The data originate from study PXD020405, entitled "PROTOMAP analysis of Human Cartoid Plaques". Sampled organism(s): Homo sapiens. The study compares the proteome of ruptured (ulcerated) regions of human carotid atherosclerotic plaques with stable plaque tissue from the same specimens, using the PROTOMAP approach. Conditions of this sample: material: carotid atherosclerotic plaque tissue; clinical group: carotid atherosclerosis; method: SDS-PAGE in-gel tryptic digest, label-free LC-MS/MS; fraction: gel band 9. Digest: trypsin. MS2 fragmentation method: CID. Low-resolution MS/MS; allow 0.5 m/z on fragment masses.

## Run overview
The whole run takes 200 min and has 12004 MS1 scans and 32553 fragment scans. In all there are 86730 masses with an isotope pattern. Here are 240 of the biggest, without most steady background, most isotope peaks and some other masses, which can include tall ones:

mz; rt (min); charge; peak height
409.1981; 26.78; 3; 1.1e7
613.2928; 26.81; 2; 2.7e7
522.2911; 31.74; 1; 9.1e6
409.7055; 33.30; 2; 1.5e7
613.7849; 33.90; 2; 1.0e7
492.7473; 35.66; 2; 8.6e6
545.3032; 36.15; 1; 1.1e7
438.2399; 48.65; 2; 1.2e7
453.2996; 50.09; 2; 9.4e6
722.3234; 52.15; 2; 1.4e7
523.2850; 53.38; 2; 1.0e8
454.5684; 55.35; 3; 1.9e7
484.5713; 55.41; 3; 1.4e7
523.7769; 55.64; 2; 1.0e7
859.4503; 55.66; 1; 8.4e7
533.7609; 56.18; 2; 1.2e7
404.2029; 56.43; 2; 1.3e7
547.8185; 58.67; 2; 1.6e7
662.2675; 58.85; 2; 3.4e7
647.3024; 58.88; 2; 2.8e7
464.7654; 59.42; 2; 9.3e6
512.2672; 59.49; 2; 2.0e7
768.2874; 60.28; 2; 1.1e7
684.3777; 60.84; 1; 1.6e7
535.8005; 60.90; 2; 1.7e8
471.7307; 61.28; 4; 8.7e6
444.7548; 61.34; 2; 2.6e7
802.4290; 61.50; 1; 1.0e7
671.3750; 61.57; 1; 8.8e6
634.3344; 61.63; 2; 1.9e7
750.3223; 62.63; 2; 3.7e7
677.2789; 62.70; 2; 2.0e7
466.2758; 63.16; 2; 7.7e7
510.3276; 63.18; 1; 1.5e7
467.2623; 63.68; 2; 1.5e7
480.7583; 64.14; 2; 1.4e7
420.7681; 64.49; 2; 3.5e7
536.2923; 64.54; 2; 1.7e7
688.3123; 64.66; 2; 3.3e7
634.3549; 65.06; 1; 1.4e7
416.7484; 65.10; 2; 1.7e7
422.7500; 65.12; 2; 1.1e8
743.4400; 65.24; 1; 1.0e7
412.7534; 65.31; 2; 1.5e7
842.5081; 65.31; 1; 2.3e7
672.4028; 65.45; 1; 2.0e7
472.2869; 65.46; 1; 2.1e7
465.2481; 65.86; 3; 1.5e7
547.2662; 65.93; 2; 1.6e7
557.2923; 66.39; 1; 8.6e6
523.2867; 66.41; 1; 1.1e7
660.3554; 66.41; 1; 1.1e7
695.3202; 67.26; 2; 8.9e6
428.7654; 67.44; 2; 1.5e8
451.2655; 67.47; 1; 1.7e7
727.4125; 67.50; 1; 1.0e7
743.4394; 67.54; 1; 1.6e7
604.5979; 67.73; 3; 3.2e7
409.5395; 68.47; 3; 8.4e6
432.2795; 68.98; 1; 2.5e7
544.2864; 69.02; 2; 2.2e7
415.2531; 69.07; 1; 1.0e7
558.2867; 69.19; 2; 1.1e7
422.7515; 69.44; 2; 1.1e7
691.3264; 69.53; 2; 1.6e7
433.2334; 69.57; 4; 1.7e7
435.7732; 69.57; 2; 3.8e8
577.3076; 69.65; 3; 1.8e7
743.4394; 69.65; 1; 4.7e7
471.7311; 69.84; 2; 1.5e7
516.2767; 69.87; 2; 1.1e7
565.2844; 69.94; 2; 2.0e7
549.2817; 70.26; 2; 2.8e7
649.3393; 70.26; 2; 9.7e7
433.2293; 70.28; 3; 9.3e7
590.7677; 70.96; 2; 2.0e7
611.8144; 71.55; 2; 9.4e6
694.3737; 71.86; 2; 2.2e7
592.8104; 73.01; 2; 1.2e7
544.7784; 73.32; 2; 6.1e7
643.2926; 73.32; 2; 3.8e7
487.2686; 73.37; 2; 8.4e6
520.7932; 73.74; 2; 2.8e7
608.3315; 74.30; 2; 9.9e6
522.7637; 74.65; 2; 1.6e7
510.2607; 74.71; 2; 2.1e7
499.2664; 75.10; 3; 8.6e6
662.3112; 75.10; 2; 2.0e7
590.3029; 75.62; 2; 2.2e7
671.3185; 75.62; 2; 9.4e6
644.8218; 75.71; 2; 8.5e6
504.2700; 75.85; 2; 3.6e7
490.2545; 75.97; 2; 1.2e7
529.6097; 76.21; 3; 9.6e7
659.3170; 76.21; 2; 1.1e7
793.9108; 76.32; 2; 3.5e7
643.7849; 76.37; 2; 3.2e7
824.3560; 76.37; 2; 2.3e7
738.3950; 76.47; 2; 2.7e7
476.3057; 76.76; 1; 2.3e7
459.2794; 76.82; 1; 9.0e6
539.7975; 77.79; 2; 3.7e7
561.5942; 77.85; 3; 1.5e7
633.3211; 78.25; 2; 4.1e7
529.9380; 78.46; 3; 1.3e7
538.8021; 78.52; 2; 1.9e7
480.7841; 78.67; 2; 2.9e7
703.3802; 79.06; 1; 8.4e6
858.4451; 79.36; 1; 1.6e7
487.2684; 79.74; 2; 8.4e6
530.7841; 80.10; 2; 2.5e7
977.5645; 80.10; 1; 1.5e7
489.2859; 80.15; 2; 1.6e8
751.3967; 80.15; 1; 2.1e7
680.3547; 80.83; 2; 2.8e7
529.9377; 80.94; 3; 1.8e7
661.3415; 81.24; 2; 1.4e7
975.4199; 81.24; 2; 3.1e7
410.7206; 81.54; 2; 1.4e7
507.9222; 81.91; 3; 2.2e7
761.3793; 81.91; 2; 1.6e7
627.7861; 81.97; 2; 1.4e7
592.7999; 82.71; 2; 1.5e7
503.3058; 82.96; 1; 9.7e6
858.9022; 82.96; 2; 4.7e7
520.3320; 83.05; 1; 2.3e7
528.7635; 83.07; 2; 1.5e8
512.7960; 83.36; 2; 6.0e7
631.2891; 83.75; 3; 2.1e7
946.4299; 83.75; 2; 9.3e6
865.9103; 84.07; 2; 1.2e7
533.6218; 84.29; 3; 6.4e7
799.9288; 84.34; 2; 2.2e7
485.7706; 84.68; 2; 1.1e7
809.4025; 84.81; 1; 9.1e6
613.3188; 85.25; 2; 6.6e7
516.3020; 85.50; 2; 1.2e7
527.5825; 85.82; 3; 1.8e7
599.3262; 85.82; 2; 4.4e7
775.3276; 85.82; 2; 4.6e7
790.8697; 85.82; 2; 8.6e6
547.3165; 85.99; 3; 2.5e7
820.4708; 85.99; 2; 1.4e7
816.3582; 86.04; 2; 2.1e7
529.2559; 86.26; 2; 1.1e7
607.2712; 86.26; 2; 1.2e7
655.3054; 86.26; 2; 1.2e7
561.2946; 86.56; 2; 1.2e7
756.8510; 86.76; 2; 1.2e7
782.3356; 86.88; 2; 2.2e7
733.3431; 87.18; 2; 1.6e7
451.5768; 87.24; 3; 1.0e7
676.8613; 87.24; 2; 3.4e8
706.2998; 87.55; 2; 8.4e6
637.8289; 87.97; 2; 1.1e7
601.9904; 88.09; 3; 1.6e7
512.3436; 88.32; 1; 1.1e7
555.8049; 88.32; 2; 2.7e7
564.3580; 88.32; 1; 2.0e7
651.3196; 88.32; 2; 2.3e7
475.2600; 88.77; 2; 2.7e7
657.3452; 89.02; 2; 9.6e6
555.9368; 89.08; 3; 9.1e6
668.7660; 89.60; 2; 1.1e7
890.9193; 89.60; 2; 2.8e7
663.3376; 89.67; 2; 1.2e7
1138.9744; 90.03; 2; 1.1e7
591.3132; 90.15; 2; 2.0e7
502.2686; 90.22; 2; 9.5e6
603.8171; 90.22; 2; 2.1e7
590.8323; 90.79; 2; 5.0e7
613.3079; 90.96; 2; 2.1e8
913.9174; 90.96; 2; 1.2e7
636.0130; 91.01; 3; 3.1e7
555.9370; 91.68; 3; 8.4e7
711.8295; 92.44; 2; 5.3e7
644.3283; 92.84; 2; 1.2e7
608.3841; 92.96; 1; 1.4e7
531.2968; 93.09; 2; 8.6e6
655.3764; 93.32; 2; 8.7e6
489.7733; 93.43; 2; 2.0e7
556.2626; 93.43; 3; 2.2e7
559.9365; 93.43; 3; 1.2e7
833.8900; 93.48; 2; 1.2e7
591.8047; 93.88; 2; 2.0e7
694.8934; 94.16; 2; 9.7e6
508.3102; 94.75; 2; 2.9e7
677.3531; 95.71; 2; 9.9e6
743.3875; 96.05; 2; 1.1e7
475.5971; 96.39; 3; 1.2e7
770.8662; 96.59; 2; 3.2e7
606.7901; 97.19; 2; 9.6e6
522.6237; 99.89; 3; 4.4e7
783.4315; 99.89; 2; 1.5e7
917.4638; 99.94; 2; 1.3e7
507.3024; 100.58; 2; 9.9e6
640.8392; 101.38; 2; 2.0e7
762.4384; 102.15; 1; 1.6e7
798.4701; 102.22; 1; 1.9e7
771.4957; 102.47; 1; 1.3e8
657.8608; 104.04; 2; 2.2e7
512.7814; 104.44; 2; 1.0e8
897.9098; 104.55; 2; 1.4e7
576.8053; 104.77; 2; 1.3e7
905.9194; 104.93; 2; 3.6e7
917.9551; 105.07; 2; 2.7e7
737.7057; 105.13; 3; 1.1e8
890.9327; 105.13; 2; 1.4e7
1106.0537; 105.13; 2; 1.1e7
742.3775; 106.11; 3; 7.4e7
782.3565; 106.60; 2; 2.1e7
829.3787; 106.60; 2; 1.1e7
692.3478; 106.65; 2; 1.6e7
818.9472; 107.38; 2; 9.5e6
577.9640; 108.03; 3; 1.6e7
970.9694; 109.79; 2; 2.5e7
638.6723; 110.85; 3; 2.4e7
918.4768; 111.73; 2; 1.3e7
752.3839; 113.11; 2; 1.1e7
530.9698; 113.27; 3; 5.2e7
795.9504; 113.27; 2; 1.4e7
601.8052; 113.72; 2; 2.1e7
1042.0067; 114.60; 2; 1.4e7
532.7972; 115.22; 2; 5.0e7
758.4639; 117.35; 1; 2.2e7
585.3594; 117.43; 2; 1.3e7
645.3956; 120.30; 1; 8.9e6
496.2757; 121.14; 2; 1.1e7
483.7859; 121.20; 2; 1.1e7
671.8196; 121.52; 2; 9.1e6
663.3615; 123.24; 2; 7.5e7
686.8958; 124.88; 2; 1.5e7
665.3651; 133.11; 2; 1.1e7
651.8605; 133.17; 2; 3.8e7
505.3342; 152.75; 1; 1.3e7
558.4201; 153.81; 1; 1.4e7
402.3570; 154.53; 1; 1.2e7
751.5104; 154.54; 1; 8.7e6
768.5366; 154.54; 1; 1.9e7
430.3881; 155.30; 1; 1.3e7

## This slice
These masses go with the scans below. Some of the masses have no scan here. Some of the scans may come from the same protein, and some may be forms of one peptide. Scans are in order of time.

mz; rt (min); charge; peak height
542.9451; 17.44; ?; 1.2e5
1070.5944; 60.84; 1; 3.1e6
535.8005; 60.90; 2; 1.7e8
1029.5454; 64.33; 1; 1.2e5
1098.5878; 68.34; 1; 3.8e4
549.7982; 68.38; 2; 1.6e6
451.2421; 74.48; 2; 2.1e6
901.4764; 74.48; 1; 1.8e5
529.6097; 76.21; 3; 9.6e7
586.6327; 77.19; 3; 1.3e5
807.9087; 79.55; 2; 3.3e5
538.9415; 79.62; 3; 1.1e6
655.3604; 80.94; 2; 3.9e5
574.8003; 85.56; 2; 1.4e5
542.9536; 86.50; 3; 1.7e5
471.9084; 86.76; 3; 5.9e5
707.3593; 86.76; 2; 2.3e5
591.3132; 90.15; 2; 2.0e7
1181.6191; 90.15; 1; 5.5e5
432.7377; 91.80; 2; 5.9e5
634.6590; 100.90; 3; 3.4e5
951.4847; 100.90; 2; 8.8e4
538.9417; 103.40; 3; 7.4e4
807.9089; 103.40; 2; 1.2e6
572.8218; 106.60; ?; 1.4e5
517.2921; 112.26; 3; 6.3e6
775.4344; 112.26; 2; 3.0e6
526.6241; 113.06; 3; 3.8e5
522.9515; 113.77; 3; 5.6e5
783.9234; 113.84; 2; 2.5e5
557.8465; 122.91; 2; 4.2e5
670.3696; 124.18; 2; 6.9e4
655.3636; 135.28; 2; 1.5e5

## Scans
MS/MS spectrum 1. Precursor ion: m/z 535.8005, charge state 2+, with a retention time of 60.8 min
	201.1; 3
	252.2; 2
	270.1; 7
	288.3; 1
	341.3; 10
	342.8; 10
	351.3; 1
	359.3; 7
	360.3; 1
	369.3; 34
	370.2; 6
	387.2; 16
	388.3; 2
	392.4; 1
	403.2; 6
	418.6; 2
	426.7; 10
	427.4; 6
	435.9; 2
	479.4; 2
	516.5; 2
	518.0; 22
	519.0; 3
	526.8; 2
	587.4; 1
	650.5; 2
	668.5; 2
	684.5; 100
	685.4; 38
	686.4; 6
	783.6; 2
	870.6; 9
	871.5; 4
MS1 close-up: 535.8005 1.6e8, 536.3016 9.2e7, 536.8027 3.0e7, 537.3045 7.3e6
Possible peptides:
1. ISSVPAINNR: 99%
Marked peaks: 201.1 b2 | 270.1 b3-18 | 288.3 b3 | 342.8 y6^2+ | 359.3 a4 | 369.3 b4-18 | 370.2 b4-18 isotope | 387.2 b4 | 388.3 b4 isotope | 403.2 y3 | 426.7 y8-18^2+ | 516.5 y4 | 526.8 precursor-18^2+ | 668.5 b7 | 684.5 y6 | 685.4 y6 isotope | 783.6 y7 | 870.6 y8 | 871.5 y8 isotope

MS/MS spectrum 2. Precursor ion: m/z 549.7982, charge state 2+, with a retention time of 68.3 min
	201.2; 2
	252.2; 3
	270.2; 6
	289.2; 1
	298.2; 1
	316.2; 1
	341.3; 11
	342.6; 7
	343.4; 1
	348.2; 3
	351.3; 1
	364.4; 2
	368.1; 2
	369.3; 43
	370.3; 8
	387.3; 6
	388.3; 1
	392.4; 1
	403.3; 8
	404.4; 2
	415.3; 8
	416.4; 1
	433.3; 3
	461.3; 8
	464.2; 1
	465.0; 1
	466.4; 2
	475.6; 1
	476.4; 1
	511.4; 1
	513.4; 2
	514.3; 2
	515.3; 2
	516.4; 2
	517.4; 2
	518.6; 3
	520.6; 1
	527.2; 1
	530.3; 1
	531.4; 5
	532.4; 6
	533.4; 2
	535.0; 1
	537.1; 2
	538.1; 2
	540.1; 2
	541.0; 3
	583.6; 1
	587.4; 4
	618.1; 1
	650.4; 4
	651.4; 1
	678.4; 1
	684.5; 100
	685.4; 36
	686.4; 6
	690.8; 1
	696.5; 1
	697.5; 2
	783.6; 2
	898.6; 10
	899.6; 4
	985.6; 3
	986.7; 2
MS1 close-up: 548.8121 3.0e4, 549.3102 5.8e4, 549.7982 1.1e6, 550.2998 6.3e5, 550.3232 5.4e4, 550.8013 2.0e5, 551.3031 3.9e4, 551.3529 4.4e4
Against scan 1, the neutral mass is about 28.00 Da heavier. Shared peaks include scan 1's b2, y3, y4 and y6. Shifted by that mass: that scan's b4 to 415.3, y8 to 898.6.
Possible peptides:
1. ISS(fo)VPAINNR: 85%
Marked peaks: 201.2 b2 | 387.3 a4 | 403.3 y3 | 404.4 y3 isotope | 415.3 b4 | 416.4 b4 isotope | 516.4 y4 | 541.0 precursor-18^2+ | 587.4 y5 | 684.5 y6 | 685.4 y6 isotope | 898.6 y8 | 899.6 y8 isotope | 985.6 y9

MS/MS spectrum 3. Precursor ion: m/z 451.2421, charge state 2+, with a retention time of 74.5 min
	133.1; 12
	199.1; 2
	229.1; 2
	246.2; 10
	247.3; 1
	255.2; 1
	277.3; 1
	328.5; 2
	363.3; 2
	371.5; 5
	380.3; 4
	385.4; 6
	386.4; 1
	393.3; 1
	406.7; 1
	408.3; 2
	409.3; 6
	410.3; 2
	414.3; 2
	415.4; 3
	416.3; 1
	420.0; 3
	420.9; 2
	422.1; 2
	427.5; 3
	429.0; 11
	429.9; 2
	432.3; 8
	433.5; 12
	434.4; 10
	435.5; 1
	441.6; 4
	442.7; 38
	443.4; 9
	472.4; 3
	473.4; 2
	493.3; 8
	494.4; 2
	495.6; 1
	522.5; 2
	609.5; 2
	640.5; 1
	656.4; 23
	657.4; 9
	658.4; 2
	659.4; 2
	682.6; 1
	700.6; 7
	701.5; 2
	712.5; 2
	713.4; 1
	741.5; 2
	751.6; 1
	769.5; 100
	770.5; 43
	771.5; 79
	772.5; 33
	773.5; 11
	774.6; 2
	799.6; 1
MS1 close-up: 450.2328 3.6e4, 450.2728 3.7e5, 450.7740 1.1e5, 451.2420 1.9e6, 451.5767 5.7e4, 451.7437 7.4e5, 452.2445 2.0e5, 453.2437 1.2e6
Possible peptides:
1. LEHLYLN: 95%
Marked peaks: 133.1 y1 | 229.1 y2-17 | 246.2 y2 | 380.3 b3 | 385.4 b6^2+ | 409.3 y3 | 410.3 y3 isotope | 442.7 precursor-18^2+ | 493.3 b4 | 494.4 b4 isotope | 522.5 y4 | 656.4 b5 | 657.4 b5 isotope | 769.5 b6 | 770.5 b6 isotope

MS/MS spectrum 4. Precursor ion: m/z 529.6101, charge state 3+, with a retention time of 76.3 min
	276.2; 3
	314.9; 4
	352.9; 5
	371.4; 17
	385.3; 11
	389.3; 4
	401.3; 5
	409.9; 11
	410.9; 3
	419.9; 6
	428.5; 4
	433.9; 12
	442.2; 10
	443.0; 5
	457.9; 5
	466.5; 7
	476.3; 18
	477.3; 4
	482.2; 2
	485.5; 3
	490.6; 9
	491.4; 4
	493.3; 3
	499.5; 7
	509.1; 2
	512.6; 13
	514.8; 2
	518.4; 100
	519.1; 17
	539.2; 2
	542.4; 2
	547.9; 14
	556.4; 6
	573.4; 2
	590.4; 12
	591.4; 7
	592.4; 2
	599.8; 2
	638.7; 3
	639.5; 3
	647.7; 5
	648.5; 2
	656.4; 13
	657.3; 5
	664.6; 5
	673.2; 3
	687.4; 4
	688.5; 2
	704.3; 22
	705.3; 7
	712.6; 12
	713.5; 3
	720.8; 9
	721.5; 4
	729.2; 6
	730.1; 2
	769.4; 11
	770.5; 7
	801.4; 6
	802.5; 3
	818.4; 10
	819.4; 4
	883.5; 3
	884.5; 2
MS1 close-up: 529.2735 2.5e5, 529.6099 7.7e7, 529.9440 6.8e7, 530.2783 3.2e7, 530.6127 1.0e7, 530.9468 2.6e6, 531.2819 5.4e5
Compared with scan 3, the neutral mass is about 685.34 Da heavier. Shared peaks include scan 3's b4, b6 and b6^2+. Shifted by that mass: scan 3's y1 to 818.4 (y7 here).
Possible peptides:
1. LEHLYLNNNSIEK: 99%
Marked peaks: 276.2 y2 | 352.9 y6^2+ | 385.3 b6^2+ | 389.3 y3 | 409.9 y7^2+ | 442.2 b7^2+ | 476.3 y4 | 477.3 y4 isotope | 493.3 b4 | 590.4 y5 | 599.8 b10^2+ | 656.4 b5 or b11^2+ | 704.3 y6 | 705.3 y6 isotope | 720.8 b12^2+ | 769.4 b6 | 818.4 y7 | 819.4 y7 isotope | 883.5 b7 | 884.5 b7 isotope

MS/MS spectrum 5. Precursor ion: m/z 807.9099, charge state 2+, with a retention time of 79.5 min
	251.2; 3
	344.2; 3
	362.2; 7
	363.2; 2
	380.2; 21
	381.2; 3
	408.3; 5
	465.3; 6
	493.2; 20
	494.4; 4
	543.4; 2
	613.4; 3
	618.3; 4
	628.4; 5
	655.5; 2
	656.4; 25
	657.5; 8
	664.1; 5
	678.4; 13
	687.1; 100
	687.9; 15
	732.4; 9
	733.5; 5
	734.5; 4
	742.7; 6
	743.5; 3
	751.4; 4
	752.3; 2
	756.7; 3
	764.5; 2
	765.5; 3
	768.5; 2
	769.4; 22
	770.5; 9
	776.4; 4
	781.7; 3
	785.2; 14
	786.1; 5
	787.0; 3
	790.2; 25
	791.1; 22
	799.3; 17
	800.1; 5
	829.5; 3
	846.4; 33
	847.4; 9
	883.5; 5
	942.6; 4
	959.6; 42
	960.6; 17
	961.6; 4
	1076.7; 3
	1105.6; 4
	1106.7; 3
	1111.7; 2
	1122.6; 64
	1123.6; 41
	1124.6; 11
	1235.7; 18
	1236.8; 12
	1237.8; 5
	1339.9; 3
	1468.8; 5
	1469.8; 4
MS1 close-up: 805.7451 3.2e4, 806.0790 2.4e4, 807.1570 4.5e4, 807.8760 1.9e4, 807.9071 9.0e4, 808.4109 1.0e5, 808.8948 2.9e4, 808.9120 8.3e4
Compared with scan 4, this peptide measures about 28.00 Da heavier. The peaks in common include that scan's b4, b6 and b7. Moved by the same mass: scan 4's y5 to 618.3, y6 to 732.4, y7 to 846.4.
Possible peptides:
1. LEHLYLNNNS(fo)IEK: 85%
Marked peaks: 362.2 b3-18 | 380.2 b3 | 381.2 b3 isotope | 465.3 a4 | 493.2 b4 | 494.4 b4 isotope | 618.3 y5 | 628.4 a5 | 656.4 b5 | 657.5 b5 isotope | 687.1 y11^2+ | 732.4 y6 | 733.5 y6 isotope | 769.4 b6 | 770.5 b6 isotope | 846.4 y7 | 847.4 y7 isotope | 883.5 b7 | 959.6 y8 | 960.6 y8 isotope | 1105.6 y9-17 | 1106.7 y9-17 isotope | 1111.7 b9 | 1122.6 y9 | 1123.6 y9 isotope | 1235.7 y10 | 1236.8 y10 isotope | 1339.9 b11 | 1468.8 b12 | 1469.8 b12 isotope

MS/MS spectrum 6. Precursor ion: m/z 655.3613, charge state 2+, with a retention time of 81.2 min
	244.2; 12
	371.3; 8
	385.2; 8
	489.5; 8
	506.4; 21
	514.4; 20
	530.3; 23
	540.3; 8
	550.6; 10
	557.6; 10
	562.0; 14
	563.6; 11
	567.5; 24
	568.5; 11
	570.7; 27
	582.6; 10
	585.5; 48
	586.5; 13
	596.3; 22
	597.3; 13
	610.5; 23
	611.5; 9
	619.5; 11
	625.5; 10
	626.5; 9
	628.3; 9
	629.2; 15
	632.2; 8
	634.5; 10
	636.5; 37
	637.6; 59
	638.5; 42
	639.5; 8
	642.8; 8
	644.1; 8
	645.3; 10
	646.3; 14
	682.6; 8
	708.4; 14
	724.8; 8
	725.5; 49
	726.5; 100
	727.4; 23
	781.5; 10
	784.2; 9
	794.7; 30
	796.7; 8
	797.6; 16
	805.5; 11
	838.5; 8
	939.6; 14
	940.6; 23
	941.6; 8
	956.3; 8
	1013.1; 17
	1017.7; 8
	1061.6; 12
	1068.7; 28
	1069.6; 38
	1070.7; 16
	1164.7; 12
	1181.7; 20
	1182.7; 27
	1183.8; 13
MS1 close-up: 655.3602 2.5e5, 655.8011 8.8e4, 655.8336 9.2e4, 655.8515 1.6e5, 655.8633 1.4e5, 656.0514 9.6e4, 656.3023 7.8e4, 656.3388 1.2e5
Possible peptides:
1. KIETIPNGYFK: 99%
Marked peaks: 371.3 b3 | 514.4 y4 | 567.5 b5-18 | 568.5 b5-18 isotope | 585.5 b5 | 586.5 b5 isotope | 628.3 y5 | 682.6 b6 | 708.4 y6-17 | 725.5 y6 | 796.7 b7 | 838.5 y7 | 939.6 y8 | 1068.7 y9 | 1164.7 y10-17 | 1181.7 y10

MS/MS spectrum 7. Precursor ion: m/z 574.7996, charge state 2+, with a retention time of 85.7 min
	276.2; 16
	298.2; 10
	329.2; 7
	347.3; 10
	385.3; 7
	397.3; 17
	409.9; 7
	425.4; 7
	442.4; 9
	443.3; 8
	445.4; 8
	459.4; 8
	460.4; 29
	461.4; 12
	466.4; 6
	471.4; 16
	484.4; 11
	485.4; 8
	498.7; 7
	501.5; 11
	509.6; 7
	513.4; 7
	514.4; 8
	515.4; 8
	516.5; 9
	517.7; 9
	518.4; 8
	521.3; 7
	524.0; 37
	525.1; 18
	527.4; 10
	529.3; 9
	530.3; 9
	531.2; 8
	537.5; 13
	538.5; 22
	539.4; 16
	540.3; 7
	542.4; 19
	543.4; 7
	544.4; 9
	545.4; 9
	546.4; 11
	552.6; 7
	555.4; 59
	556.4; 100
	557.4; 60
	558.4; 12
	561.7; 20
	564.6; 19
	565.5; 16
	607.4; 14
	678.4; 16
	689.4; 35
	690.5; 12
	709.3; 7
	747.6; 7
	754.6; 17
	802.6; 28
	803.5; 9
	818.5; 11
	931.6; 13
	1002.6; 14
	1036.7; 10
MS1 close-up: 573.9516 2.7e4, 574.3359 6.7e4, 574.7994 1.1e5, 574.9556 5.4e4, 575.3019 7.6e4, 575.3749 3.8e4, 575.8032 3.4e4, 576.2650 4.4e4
Possible peptides:
1. NKDIAFLEAQ: 99%
Marked peaks: 329.2 y3-18 | 347.3 y3 | 442.4 y4-18 | 460.4 y4 | 461.4 y4 isotope | 466.4 b8^2+ | 471.4 b4 | 514.4 a5 | 542.4 b5 | 543.4 b5 isotope | 607.4 y5 | 678.4 y6 | 689.4 b6 | 690.5 b6 isotope | 802.6 b7 | 803.5 b7 isotope | 931.6 b8 | 1002.6 b9

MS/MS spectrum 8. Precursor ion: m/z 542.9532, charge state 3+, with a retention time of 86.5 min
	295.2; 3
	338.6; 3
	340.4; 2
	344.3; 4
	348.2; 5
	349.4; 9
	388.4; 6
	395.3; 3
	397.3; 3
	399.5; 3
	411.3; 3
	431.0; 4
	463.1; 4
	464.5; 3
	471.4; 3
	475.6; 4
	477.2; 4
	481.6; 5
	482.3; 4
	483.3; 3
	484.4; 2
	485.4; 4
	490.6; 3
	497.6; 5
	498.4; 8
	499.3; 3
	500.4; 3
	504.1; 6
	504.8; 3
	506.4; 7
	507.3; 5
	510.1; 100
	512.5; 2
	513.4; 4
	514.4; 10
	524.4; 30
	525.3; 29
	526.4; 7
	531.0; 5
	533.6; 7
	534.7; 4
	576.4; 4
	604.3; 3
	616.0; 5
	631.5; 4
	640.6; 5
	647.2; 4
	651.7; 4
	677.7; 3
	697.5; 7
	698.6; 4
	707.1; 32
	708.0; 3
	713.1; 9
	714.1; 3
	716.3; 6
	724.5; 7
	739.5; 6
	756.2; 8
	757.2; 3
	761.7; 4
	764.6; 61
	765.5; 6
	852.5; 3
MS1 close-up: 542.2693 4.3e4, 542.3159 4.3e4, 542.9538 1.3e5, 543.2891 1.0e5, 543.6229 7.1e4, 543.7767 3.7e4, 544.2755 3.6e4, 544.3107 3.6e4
Possible peptides:
1. VPT(fo)AIHQLYLDSNK: 65%
2. (fo)-VPTAIHQLYLDSNK: 25%
Marked peaks for the leading candidate: 348.2 y3 | 397.3 b4 | 510.1 b5 or y13^3+ | 576.4 y5 | 707.1 y12-18^2+ | 739.5 y6 | 764.6 y13^2+ | 852.5 y7

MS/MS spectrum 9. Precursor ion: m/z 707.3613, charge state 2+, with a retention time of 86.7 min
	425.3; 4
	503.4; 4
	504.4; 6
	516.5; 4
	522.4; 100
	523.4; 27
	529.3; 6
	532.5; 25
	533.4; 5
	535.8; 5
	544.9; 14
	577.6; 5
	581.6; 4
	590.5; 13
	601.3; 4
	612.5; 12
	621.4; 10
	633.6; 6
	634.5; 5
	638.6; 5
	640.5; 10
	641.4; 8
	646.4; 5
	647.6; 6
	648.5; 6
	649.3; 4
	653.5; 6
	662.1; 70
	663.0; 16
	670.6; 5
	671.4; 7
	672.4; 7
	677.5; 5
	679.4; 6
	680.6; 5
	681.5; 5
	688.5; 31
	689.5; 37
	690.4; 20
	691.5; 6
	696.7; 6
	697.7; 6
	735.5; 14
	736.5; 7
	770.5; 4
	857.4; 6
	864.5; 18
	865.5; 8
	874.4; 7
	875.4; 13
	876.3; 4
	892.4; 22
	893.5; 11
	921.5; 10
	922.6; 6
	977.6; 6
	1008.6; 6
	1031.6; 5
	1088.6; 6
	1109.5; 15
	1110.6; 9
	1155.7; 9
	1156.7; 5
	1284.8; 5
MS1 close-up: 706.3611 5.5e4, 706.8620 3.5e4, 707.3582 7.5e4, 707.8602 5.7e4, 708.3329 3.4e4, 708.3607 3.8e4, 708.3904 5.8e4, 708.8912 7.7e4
Possible peptides:
1. FSSDLENVPHLR: 99%
Marked peaks: 425.3 y3 | 504.4 y4-18 | 522.4 y4 | 523.4 y4 isotope | 590.5 y10^2+ | 621.4 y5 | 679.4 b6 | 735.5 y6 | 736.5 y6 isotope | 864.5 y7 | 865.5 y7 isotope | 874.4 b8-18 | 875.4 b8-17 | 876.3 b8-17 isotope | 892.4 b8 | 893.5 b8 isotope | 977.6 y8 | 1109.5 b10-17 | 1110.6 b10-17 isotope

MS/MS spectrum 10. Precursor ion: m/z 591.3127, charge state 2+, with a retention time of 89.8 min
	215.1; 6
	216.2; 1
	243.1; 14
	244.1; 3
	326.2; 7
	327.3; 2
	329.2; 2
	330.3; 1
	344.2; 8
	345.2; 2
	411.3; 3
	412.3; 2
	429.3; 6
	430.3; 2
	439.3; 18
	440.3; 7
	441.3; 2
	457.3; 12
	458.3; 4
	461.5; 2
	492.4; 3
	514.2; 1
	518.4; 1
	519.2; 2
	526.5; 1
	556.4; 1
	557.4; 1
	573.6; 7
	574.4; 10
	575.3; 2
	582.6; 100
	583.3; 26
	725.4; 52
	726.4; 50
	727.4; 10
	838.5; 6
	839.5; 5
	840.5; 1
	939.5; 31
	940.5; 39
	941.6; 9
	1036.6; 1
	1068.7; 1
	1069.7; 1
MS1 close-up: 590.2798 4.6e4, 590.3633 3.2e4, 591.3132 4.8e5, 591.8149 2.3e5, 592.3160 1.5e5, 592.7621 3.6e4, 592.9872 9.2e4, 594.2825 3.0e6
Relative to scan 6, this peptide measures about 128.10 Da lighter. Shared peaks include that scan's y6, y7 and y8. Shifted by that mass: scan 6's b3 to 243.1 (b2 here).
Possible peptides:
1. IETIPNGYFK: 99%
Marked peaks: 215.1 a2 | 243.1 b2 | 326.2 b3-18 | 344.2 b3 | 429.3 a4 | 439.3 b4-18 or y3-18 | 457.3 y3 or b4 | 461.5 y8-18^2+ | 582.6 precursor-18^2+ | 725.4 y6 | 838.5 y7 | 939.5 y8

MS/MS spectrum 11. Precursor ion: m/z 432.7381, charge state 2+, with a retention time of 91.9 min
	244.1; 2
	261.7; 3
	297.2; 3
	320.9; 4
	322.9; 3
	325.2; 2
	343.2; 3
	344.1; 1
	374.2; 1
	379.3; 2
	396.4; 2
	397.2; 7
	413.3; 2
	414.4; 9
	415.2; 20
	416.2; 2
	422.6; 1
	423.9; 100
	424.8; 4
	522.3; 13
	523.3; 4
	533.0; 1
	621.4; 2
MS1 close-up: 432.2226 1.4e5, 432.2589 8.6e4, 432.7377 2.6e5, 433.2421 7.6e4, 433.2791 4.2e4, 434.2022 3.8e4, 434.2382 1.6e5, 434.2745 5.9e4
Possible peptides:
1. ENVPHLR: 90%
Marked peaks: 244.1 b2 | 261.7 y4^2+ | 325.2 b3-18 | 343.2 b3 | 423.9 precursor-18^2+ | 522.3 y4 | 523.3 y4 isotope

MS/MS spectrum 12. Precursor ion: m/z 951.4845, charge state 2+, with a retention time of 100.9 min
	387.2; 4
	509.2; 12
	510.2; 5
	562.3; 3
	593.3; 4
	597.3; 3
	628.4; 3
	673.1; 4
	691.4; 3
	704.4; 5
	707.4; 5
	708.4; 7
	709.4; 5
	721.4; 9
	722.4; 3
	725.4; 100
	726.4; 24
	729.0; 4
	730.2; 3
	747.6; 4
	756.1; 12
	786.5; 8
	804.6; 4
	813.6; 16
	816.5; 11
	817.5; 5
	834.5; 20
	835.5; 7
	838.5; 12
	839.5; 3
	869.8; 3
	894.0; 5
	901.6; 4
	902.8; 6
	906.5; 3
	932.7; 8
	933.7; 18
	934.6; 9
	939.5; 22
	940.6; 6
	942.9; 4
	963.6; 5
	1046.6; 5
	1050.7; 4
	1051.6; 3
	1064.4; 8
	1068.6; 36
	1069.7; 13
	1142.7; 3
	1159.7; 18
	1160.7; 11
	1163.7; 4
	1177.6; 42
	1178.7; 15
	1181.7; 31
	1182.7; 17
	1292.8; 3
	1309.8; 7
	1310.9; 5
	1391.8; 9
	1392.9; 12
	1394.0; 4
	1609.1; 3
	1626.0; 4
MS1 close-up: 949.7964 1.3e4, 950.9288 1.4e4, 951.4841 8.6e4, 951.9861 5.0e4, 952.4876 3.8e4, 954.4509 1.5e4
Against scan 6, this peptide measures about 592.25 Da heavier. The peaks in common include that scan's y5, y6, y7, y8, y9 and y10. Shifted by that mass: that scan's b3 to 963.6 (b8 here), b5 to 1177.6 (b10 here).
Possible peptides:
1. YLDSNKIETIPNGYFK: 99%
Marked peaks: 593.3 b5 | 628.4 y5 | 704.4 b6-17 | 707.4 y6-18 | 708.4 y6-17 | 721.4 b6 | 722.4 b6 isotope | 725.4 y6 | 726.4 y6 isotope | 756.1 y13^2+ | 813.6 y14^2+ | 816.5 b7-18 | 834.5 b7 | 835.5 b7 isotope | 838.5 y7 | 839.5 y7 isotope | 939.5 y8 | 940.6 y8 isotope | 963.6 b8 | 1046.6 b9-18 | 1050.7 y9-18 | 1064.4 b9 | 1068.6 y9 | 1069.7 y9 isotope | 1159.7 b10-18 | 1160.7 b10-18 isotope | 1163.7 y10-18 | 1177.6 b10 | 1178.7 b10 isotope | 1181.7 y10 | 1182.7 y10 isotope | 1292.8 y11-17 | 1309.8 y11 | 1310.9 y11 isotope | 1626.0 y14

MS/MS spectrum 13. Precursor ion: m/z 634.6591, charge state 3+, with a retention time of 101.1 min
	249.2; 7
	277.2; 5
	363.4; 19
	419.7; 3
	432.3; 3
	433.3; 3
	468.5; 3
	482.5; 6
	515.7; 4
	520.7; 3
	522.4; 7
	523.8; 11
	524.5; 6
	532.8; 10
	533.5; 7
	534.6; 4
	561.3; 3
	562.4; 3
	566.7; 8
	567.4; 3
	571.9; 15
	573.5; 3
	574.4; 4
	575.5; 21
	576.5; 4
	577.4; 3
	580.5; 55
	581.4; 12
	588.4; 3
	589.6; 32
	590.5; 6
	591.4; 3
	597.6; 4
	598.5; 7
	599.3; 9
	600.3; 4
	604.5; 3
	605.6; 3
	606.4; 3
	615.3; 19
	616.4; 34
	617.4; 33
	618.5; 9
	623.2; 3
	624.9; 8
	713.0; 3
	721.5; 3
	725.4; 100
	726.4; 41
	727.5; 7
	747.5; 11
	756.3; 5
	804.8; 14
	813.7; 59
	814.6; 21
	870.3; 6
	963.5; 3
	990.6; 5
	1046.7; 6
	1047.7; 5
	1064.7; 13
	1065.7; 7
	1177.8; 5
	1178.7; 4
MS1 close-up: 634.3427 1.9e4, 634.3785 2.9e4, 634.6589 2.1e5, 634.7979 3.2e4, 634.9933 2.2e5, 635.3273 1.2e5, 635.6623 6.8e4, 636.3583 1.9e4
The same neutral mass as scan 12, in a different charge state and at about the same time. The peaks in common include that scan's b6, b8, b9, b10, y6 and y14^2+.
Possible peptides:
1. YLDSNKIETIPNGYFK: 99%
Marked peaks: 249.2 a2 | 363.4 y6^2+ | 523.8 b9-18^2+ | 532.8 b9^2+ | 580.5 y15^3+ or b10-18^2+ | 589.6 b10^2+ | 721.5 b6 | 725.4 y6 | 726.4 y6 isotope | 804.8 b14^2+ or y14-18^2+ | 813.7 y14^2+ | 963.5 b8 | 1064.7 b9 | 1065.7 b9 isotope | 1177.8 b10 | 1178.7 b10 isotope

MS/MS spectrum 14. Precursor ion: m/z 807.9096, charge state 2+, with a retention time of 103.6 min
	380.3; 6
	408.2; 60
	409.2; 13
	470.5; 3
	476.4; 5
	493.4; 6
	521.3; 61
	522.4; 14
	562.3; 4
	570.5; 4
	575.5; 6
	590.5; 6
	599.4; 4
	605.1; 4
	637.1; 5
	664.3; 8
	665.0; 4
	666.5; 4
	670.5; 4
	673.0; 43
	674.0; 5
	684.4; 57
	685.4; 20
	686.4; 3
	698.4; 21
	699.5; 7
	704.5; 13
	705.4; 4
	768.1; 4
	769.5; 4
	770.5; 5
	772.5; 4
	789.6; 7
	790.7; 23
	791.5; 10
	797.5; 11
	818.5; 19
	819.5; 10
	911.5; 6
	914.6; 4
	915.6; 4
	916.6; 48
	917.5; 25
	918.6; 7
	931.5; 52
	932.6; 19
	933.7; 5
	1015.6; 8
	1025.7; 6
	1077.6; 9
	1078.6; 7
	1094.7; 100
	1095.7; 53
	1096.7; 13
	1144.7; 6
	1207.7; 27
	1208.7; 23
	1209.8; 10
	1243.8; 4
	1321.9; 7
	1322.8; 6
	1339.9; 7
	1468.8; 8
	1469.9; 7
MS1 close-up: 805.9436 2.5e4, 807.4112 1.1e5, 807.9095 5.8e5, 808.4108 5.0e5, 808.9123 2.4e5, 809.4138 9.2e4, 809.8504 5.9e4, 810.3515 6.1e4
Compared with scan 4, the neutral mass is about 28.00 Da heavier. The peaks in common include scan 4's y4, y5, y6 and y7. Moved by the same mass: that scan's b4 to 521.3, b6 to 797.5, b7 to 911.5.
Possible peptides:
1. (fo)-LEHLYLNNNSIEK: 85%
Marked peaks: 380.3 a3 | 408.2 b3 | 409.2 b3 isotope | 476.4 y4 | 493.4 a4 | 521.3 b4 | 522.4 b4 isotope | 590.5 y5 | 666.5 b5-18 | 673.0 y11^2+ | 684.4 b5 | 685.4 b5 isotope | 704.5 y6 | 705.4 y6 isotope | 769.5 a6 | 797.5 b6 | 818.5 y7 | 819.5 y7 isotope | 911.5 b7 | 914.6 y8-17 | 931.5 y8 | 932.6 y8 isotope | 1025.7 b8 | 1077.6 y9-17 | 1078.6 y9-17 isotope | 1094.7 y9 | 1095.7 y9 isotope | 1207.7 y10 | 1208.7 y10 isotope | 1321.9 b11-18 | 1468.8 b12 | 1469.9 b12 isotope

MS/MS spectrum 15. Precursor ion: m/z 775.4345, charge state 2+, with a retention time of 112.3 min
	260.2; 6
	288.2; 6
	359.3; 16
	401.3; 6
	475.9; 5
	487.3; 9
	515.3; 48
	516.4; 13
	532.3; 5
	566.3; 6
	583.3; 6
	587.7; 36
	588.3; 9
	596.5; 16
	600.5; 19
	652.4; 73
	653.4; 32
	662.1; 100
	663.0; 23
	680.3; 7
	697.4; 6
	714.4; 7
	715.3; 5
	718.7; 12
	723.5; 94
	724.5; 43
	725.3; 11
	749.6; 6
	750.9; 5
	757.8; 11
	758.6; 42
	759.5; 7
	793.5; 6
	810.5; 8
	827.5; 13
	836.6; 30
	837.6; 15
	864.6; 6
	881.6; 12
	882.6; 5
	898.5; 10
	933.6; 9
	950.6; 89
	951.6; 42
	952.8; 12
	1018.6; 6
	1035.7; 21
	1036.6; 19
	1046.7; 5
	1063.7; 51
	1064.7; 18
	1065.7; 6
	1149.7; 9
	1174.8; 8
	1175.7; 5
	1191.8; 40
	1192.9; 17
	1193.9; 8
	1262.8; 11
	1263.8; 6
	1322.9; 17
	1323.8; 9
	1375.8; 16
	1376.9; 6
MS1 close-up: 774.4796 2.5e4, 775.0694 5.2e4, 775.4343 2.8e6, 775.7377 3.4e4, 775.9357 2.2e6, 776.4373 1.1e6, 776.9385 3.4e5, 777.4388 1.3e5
Possible peptides:
1. NLMQLNLAHNILR: 99%
Marked peaks: 288.2 y2 | 359.3 b3 | 401.3 y3 | 475.9 y8^2+ | 487.3 b4 | 515.3 y4 | 516.4 y4 isotope | 532.3 y9^2+ | 583.3 b5-17 | 596.5 y10^2+ | 600.5 b5 | 652.4 y5 | 653.4 y5 isotope | 662.1 y11^2+ | 697.4 b6-17 | 714.4 b6 | 718.7 y12^2+ | 723.5 y6 | 724.5 y6 isotope | 810.5 b7-17 | 827.5 b7 | 836.6 y7 | 837.6 y7 isotope | 881.6 b8-17 | 882.6 b8-17 isotope | 898.5 b8 | 933.6 y8-17 | 950.6 y8 | 951.6 y8 isotope | 1018.6 b9-17 | 1035.7 b9 | 1046.7 y9-17 | 1063.7 y9 | 1064.7 y9 isotope | 1149.7 b10 | 1174.8 y10-17 | 1175.7 y10-17 isotope | 1191.8 y10 | 1192.9 y10 isotope | 1262.8 b11 | 1263.8 b11 isotope | 1322.9 y11 | 1323.8 y11 isotope | 1375.8 b12 | 1376.9 b12 isotope

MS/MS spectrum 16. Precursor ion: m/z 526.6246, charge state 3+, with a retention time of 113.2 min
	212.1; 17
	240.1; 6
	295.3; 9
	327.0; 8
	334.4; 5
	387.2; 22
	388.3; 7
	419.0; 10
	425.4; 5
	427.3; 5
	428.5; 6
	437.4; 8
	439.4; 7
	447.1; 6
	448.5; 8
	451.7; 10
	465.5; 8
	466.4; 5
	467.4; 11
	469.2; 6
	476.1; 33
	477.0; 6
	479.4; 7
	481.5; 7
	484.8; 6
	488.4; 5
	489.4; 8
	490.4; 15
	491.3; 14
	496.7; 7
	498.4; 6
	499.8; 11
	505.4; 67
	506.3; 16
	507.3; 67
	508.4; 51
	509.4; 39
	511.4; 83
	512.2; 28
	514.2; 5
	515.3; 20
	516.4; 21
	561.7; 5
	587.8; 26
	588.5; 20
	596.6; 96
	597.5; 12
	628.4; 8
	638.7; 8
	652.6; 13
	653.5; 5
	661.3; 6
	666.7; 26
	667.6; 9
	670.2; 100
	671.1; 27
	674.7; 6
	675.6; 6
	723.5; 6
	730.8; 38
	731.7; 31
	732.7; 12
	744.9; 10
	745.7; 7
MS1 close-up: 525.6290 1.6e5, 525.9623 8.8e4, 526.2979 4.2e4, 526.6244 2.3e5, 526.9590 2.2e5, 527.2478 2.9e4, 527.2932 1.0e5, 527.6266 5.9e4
Possible peptides: no confident match

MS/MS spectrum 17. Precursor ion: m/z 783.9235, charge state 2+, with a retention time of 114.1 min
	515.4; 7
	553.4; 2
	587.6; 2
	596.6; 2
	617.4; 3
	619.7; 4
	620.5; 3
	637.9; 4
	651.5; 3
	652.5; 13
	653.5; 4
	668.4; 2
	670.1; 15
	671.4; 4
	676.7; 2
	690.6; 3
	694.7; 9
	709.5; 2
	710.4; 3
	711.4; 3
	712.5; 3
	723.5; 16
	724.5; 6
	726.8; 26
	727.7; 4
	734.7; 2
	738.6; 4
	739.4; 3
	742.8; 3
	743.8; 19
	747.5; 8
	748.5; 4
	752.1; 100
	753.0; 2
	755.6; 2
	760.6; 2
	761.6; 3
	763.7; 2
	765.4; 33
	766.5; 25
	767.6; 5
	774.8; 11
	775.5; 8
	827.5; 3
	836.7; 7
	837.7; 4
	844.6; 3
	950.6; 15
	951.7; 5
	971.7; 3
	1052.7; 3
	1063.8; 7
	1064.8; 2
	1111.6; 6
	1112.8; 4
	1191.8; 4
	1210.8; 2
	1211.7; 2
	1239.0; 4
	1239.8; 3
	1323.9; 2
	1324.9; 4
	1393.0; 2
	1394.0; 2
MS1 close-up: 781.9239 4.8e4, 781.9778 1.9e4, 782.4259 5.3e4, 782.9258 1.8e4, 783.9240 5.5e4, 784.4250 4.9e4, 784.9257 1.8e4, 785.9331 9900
Against scan 15, this peptide measures about 16.98 Da heavier. The peaks in common include that scan's y4, y5, y6, y8, y9 and y10. Shifted by that mass, divided by the ion's charge: that scan's b5 to 617.4, b7 to 844.6, b9 to 1052.7, y11^2+ to 670.1, y12^2+ to 726.8.
Possible peptides:
1. N(deam)LM(ox)QLNLAHNILR: 95%
Marked peaks: 515.4 y4 | 617.4 b5 | 652.5 y5 | 653.5 y5 isotope | 670.1 y11^2+ | 723.5 y6 | 724.5 y6 isotope | 726.8 y12^2+ | 774.8 precursor-18^2+ | 827.5 b7-17 | 844.6 b7 | 950.6 y8 | 951.7 y8 isotope | 1052.7 b9 | 1063.8 y9 | 1064.8 y9 isotope | 1191.8 y10

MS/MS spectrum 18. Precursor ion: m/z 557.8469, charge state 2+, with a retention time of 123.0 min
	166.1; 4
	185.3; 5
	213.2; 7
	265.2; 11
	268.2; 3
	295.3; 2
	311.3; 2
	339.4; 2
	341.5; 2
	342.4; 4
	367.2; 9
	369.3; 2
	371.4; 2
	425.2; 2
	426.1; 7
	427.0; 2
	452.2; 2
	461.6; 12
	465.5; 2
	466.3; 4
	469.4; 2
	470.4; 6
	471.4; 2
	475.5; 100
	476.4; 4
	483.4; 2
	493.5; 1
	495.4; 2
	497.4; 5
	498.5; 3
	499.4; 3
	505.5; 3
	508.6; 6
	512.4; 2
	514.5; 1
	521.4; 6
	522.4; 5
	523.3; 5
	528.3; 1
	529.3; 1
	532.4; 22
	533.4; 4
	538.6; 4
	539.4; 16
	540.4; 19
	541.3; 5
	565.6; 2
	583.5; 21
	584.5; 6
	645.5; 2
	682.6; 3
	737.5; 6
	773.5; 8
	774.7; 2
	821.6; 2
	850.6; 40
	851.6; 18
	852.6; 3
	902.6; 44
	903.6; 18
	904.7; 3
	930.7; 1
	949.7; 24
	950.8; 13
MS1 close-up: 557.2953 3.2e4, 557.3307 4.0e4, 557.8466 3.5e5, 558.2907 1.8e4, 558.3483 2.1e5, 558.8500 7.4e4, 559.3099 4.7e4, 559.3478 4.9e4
Possible peptides:
1. VLEKLPGLVF: 99%
Marked peaks: 166.1 y1 | 185.3 a2 | 213.2 b2 | 265.2 y2 | 342.4 b3 | 470.4 b4 | 471.4 b4 isotope | 475.5 b9^2+ | 532.4 y5 | 533.4 y5 isotope | 565.6 b5-18 | 583.5 b5 | 584.5 b5 isotope | 737.5 b7 | 773.5 y7 | 774.7 y7 isotope | 850.6 b8 | 851.6 b8 isotope | 902.6 y8 | 903.6 y8 isotope | 949.7 b9 | 950.8 b9 isotope

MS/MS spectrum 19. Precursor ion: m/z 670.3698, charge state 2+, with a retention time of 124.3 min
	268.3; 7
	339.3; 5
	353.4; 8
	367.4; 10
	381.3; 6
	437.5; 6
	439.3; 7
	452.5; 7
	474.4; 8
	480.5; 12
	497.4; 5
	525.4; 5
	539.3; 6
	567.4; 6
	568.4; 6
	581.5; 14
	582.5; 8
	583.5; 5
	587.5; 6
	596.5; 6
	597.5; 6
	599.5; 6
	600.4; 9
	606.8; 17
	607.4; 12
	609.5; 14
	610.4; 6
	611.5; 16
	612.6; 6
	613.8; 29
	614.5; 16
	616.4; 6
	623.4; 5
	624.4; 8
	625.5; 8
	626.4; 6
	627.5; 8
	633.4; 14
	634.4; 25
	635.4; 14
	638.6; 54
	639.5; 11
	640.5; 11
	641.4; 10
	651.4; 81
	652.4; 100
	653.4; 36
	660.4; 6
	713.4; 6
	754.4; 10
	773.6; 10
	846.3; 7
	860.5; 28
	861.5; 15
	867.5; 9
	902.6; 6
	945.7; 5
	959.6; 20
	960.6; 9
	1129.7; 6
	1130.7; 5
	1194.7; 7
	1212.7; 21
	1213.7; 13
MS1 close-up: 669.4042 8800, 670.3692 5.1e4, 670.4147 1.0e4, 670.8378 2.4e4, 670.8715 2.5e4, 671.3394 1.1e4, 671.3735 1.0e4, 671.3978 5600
Possible peptides:
1. LPGLVFLYM(ox)E(me)K: 40%
Marked peaks: 268.3 b3 | 353.4 a4 | 381.3 b4 | 437.5 y3 | 480.5 b5 or y7^2+ | 599.5 a6 | 600.4 y4 | 609.5 b6-18 | 610.4 b6-18 isotope | 627.5 b6 | 713.4 y5 | 860.5 y6 | 861.5 y6 isotope | 959.6 y7 | 960.6 y7 isotope | 1129.7 y9 | 1130.7 y9 isotope

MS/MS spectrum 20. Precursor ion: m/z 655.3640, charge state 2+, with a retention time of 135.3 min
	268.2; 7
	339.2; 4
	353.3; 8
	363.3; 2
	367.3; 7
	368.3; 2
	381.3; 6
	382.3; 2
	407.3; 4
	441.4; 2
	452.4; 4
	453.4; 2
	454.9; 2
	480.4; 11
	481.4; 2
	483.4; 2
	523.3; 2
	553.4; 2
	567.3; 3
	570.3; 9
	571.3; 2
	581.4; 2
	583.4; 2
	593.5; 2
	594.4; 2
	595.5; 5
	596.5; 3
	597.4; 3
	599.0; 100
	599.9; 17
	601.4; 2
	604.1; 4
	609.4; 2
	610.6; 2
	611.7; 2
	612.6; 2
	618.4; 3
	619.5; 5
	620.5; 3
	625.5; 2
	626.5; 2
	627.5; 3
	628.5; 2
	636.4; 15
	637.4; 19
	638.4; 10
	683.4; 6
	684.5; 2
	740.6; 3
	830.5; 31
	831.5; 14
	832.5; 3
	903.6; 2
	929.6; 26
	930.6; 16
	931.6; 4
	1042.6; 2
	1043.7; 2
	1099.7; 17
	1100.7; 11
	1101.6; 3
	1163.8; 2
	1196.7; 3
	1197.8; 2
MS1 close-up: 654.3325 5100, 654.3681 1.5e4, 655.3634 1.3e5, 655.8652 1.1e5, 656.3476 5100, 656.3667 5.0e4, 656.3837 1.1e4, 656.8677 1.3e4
Possible peptides:
1. LPGLVFLYMEK: 99%
Marked peaks: 268.2 b3 | 353.3 a4 | 363.3 b4-18 | 381.3 b4 | 382.3 b4 isotope | 407.3 y3 | 452.4 a5 | 480.4 b5 | 481.4 b5 isotope | 570.3 y4 | 571.3 y4 isotope | 599.0 y10^2+ | 627.5 b6 | 683.4 y5 | 684.5 y5 isotope | 740.6 b7 | 830.5 y6 | 831.5 y6 isotope | 903.6 b8 | 929.6 y7 | 930.6 y7 isotope | 1042.6 y8 | 1043.7 y8 isotope | 1099.7 y9 | 1100.7 y9 isotope | 1163.8 b10 | 1196.7 y10 | 1197.8 y10 isotope

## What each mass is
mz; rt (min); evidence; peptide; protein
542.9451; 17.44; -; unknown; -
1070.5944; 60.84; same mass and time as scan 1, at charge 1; ISSVPAINNR; PRELP
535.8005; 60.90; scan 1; ISSVPAINNR; PRELP
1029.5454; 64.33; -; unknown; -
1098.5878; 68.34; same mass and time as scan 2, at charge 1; ISS(fo)VPAINNR; PRELP
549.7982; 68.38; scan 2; ISS(fo)VPAINNR; PRELP
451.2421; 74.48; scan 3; LEHLYLN; PRELP
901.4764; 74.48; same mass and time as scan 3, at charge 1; LEHLYLN; PRELP
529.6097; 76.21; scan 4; LEHLYLNNNSIEK; PRELP
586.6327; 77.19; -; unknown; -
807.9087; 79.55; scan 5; LEHLYLNNNS(fo)IEK; PRELP
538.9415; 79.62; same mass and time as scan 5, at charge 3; LEHLYLNNNS(fo)IEK; PRELP
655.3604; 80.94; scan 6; KIETIPNGYFK; PRELP
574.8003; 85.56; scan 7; NKDIAFLEAQ; SF3A3
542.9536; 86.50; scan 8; VPT(fo)AIHQLYLDSNK (site uncertain); PRELP
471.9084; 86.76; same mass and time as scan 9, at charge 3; FSSDLENVPHLR; PRELP
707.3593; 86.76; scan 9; FSSDLENVPHLR; PRELP
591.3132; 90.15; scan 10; IETIPNGYFK; PRELP
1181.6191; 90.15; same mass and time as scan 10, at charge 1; IETIPNGYFK; PRELP
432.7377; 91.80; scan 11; ENVPHLR; PRELP
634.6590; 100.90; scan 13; YLDSNKIETIPNGYFK; PRELP
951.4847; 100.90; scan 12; YLDSNKIETIPNGYFK; PRELP
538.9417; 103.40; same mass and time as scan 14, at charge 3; (fo)-LEHLYLNNNSIEK; PRELP
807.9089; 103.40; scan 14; (fo)-LEHLYLNNNSIEK; PRELP
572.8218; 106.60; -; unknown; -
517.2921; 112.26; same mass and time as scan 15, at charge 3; NLMQLNLAHNILR; PRELP
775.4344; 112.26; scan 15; NLMQLNLAHNILR; PRELP
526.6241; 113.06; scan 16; unknown; -
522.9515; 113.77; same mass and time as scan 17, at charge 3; N(deam)LM(ox)QLNLAHNILR; PRELP
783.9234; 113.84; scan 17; N(deam)LM(ox)QLNLAHNILR; PRELP
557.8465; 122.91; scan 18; VLEKLPGLVF; PRELP
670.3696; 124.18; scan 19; LPGLVFLYM(ox)E(me)K (only a guess); PRELP, if the peptide is right
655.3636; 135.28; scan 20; LPGLVFLYMEK; PRELP

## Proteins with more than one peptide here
- Scans 1, 2, 3, 4, 5, 6, 8, 9, 10, 11, 12, 13, 14, 15, 17, 18 and 20: 12 peptides of Prolargin (PRELP, P51888). These scans cover residues 145-159, 222-234, 240-263, 303-325 and 342-353 of its 382 residues. Scan 19 may belong here too.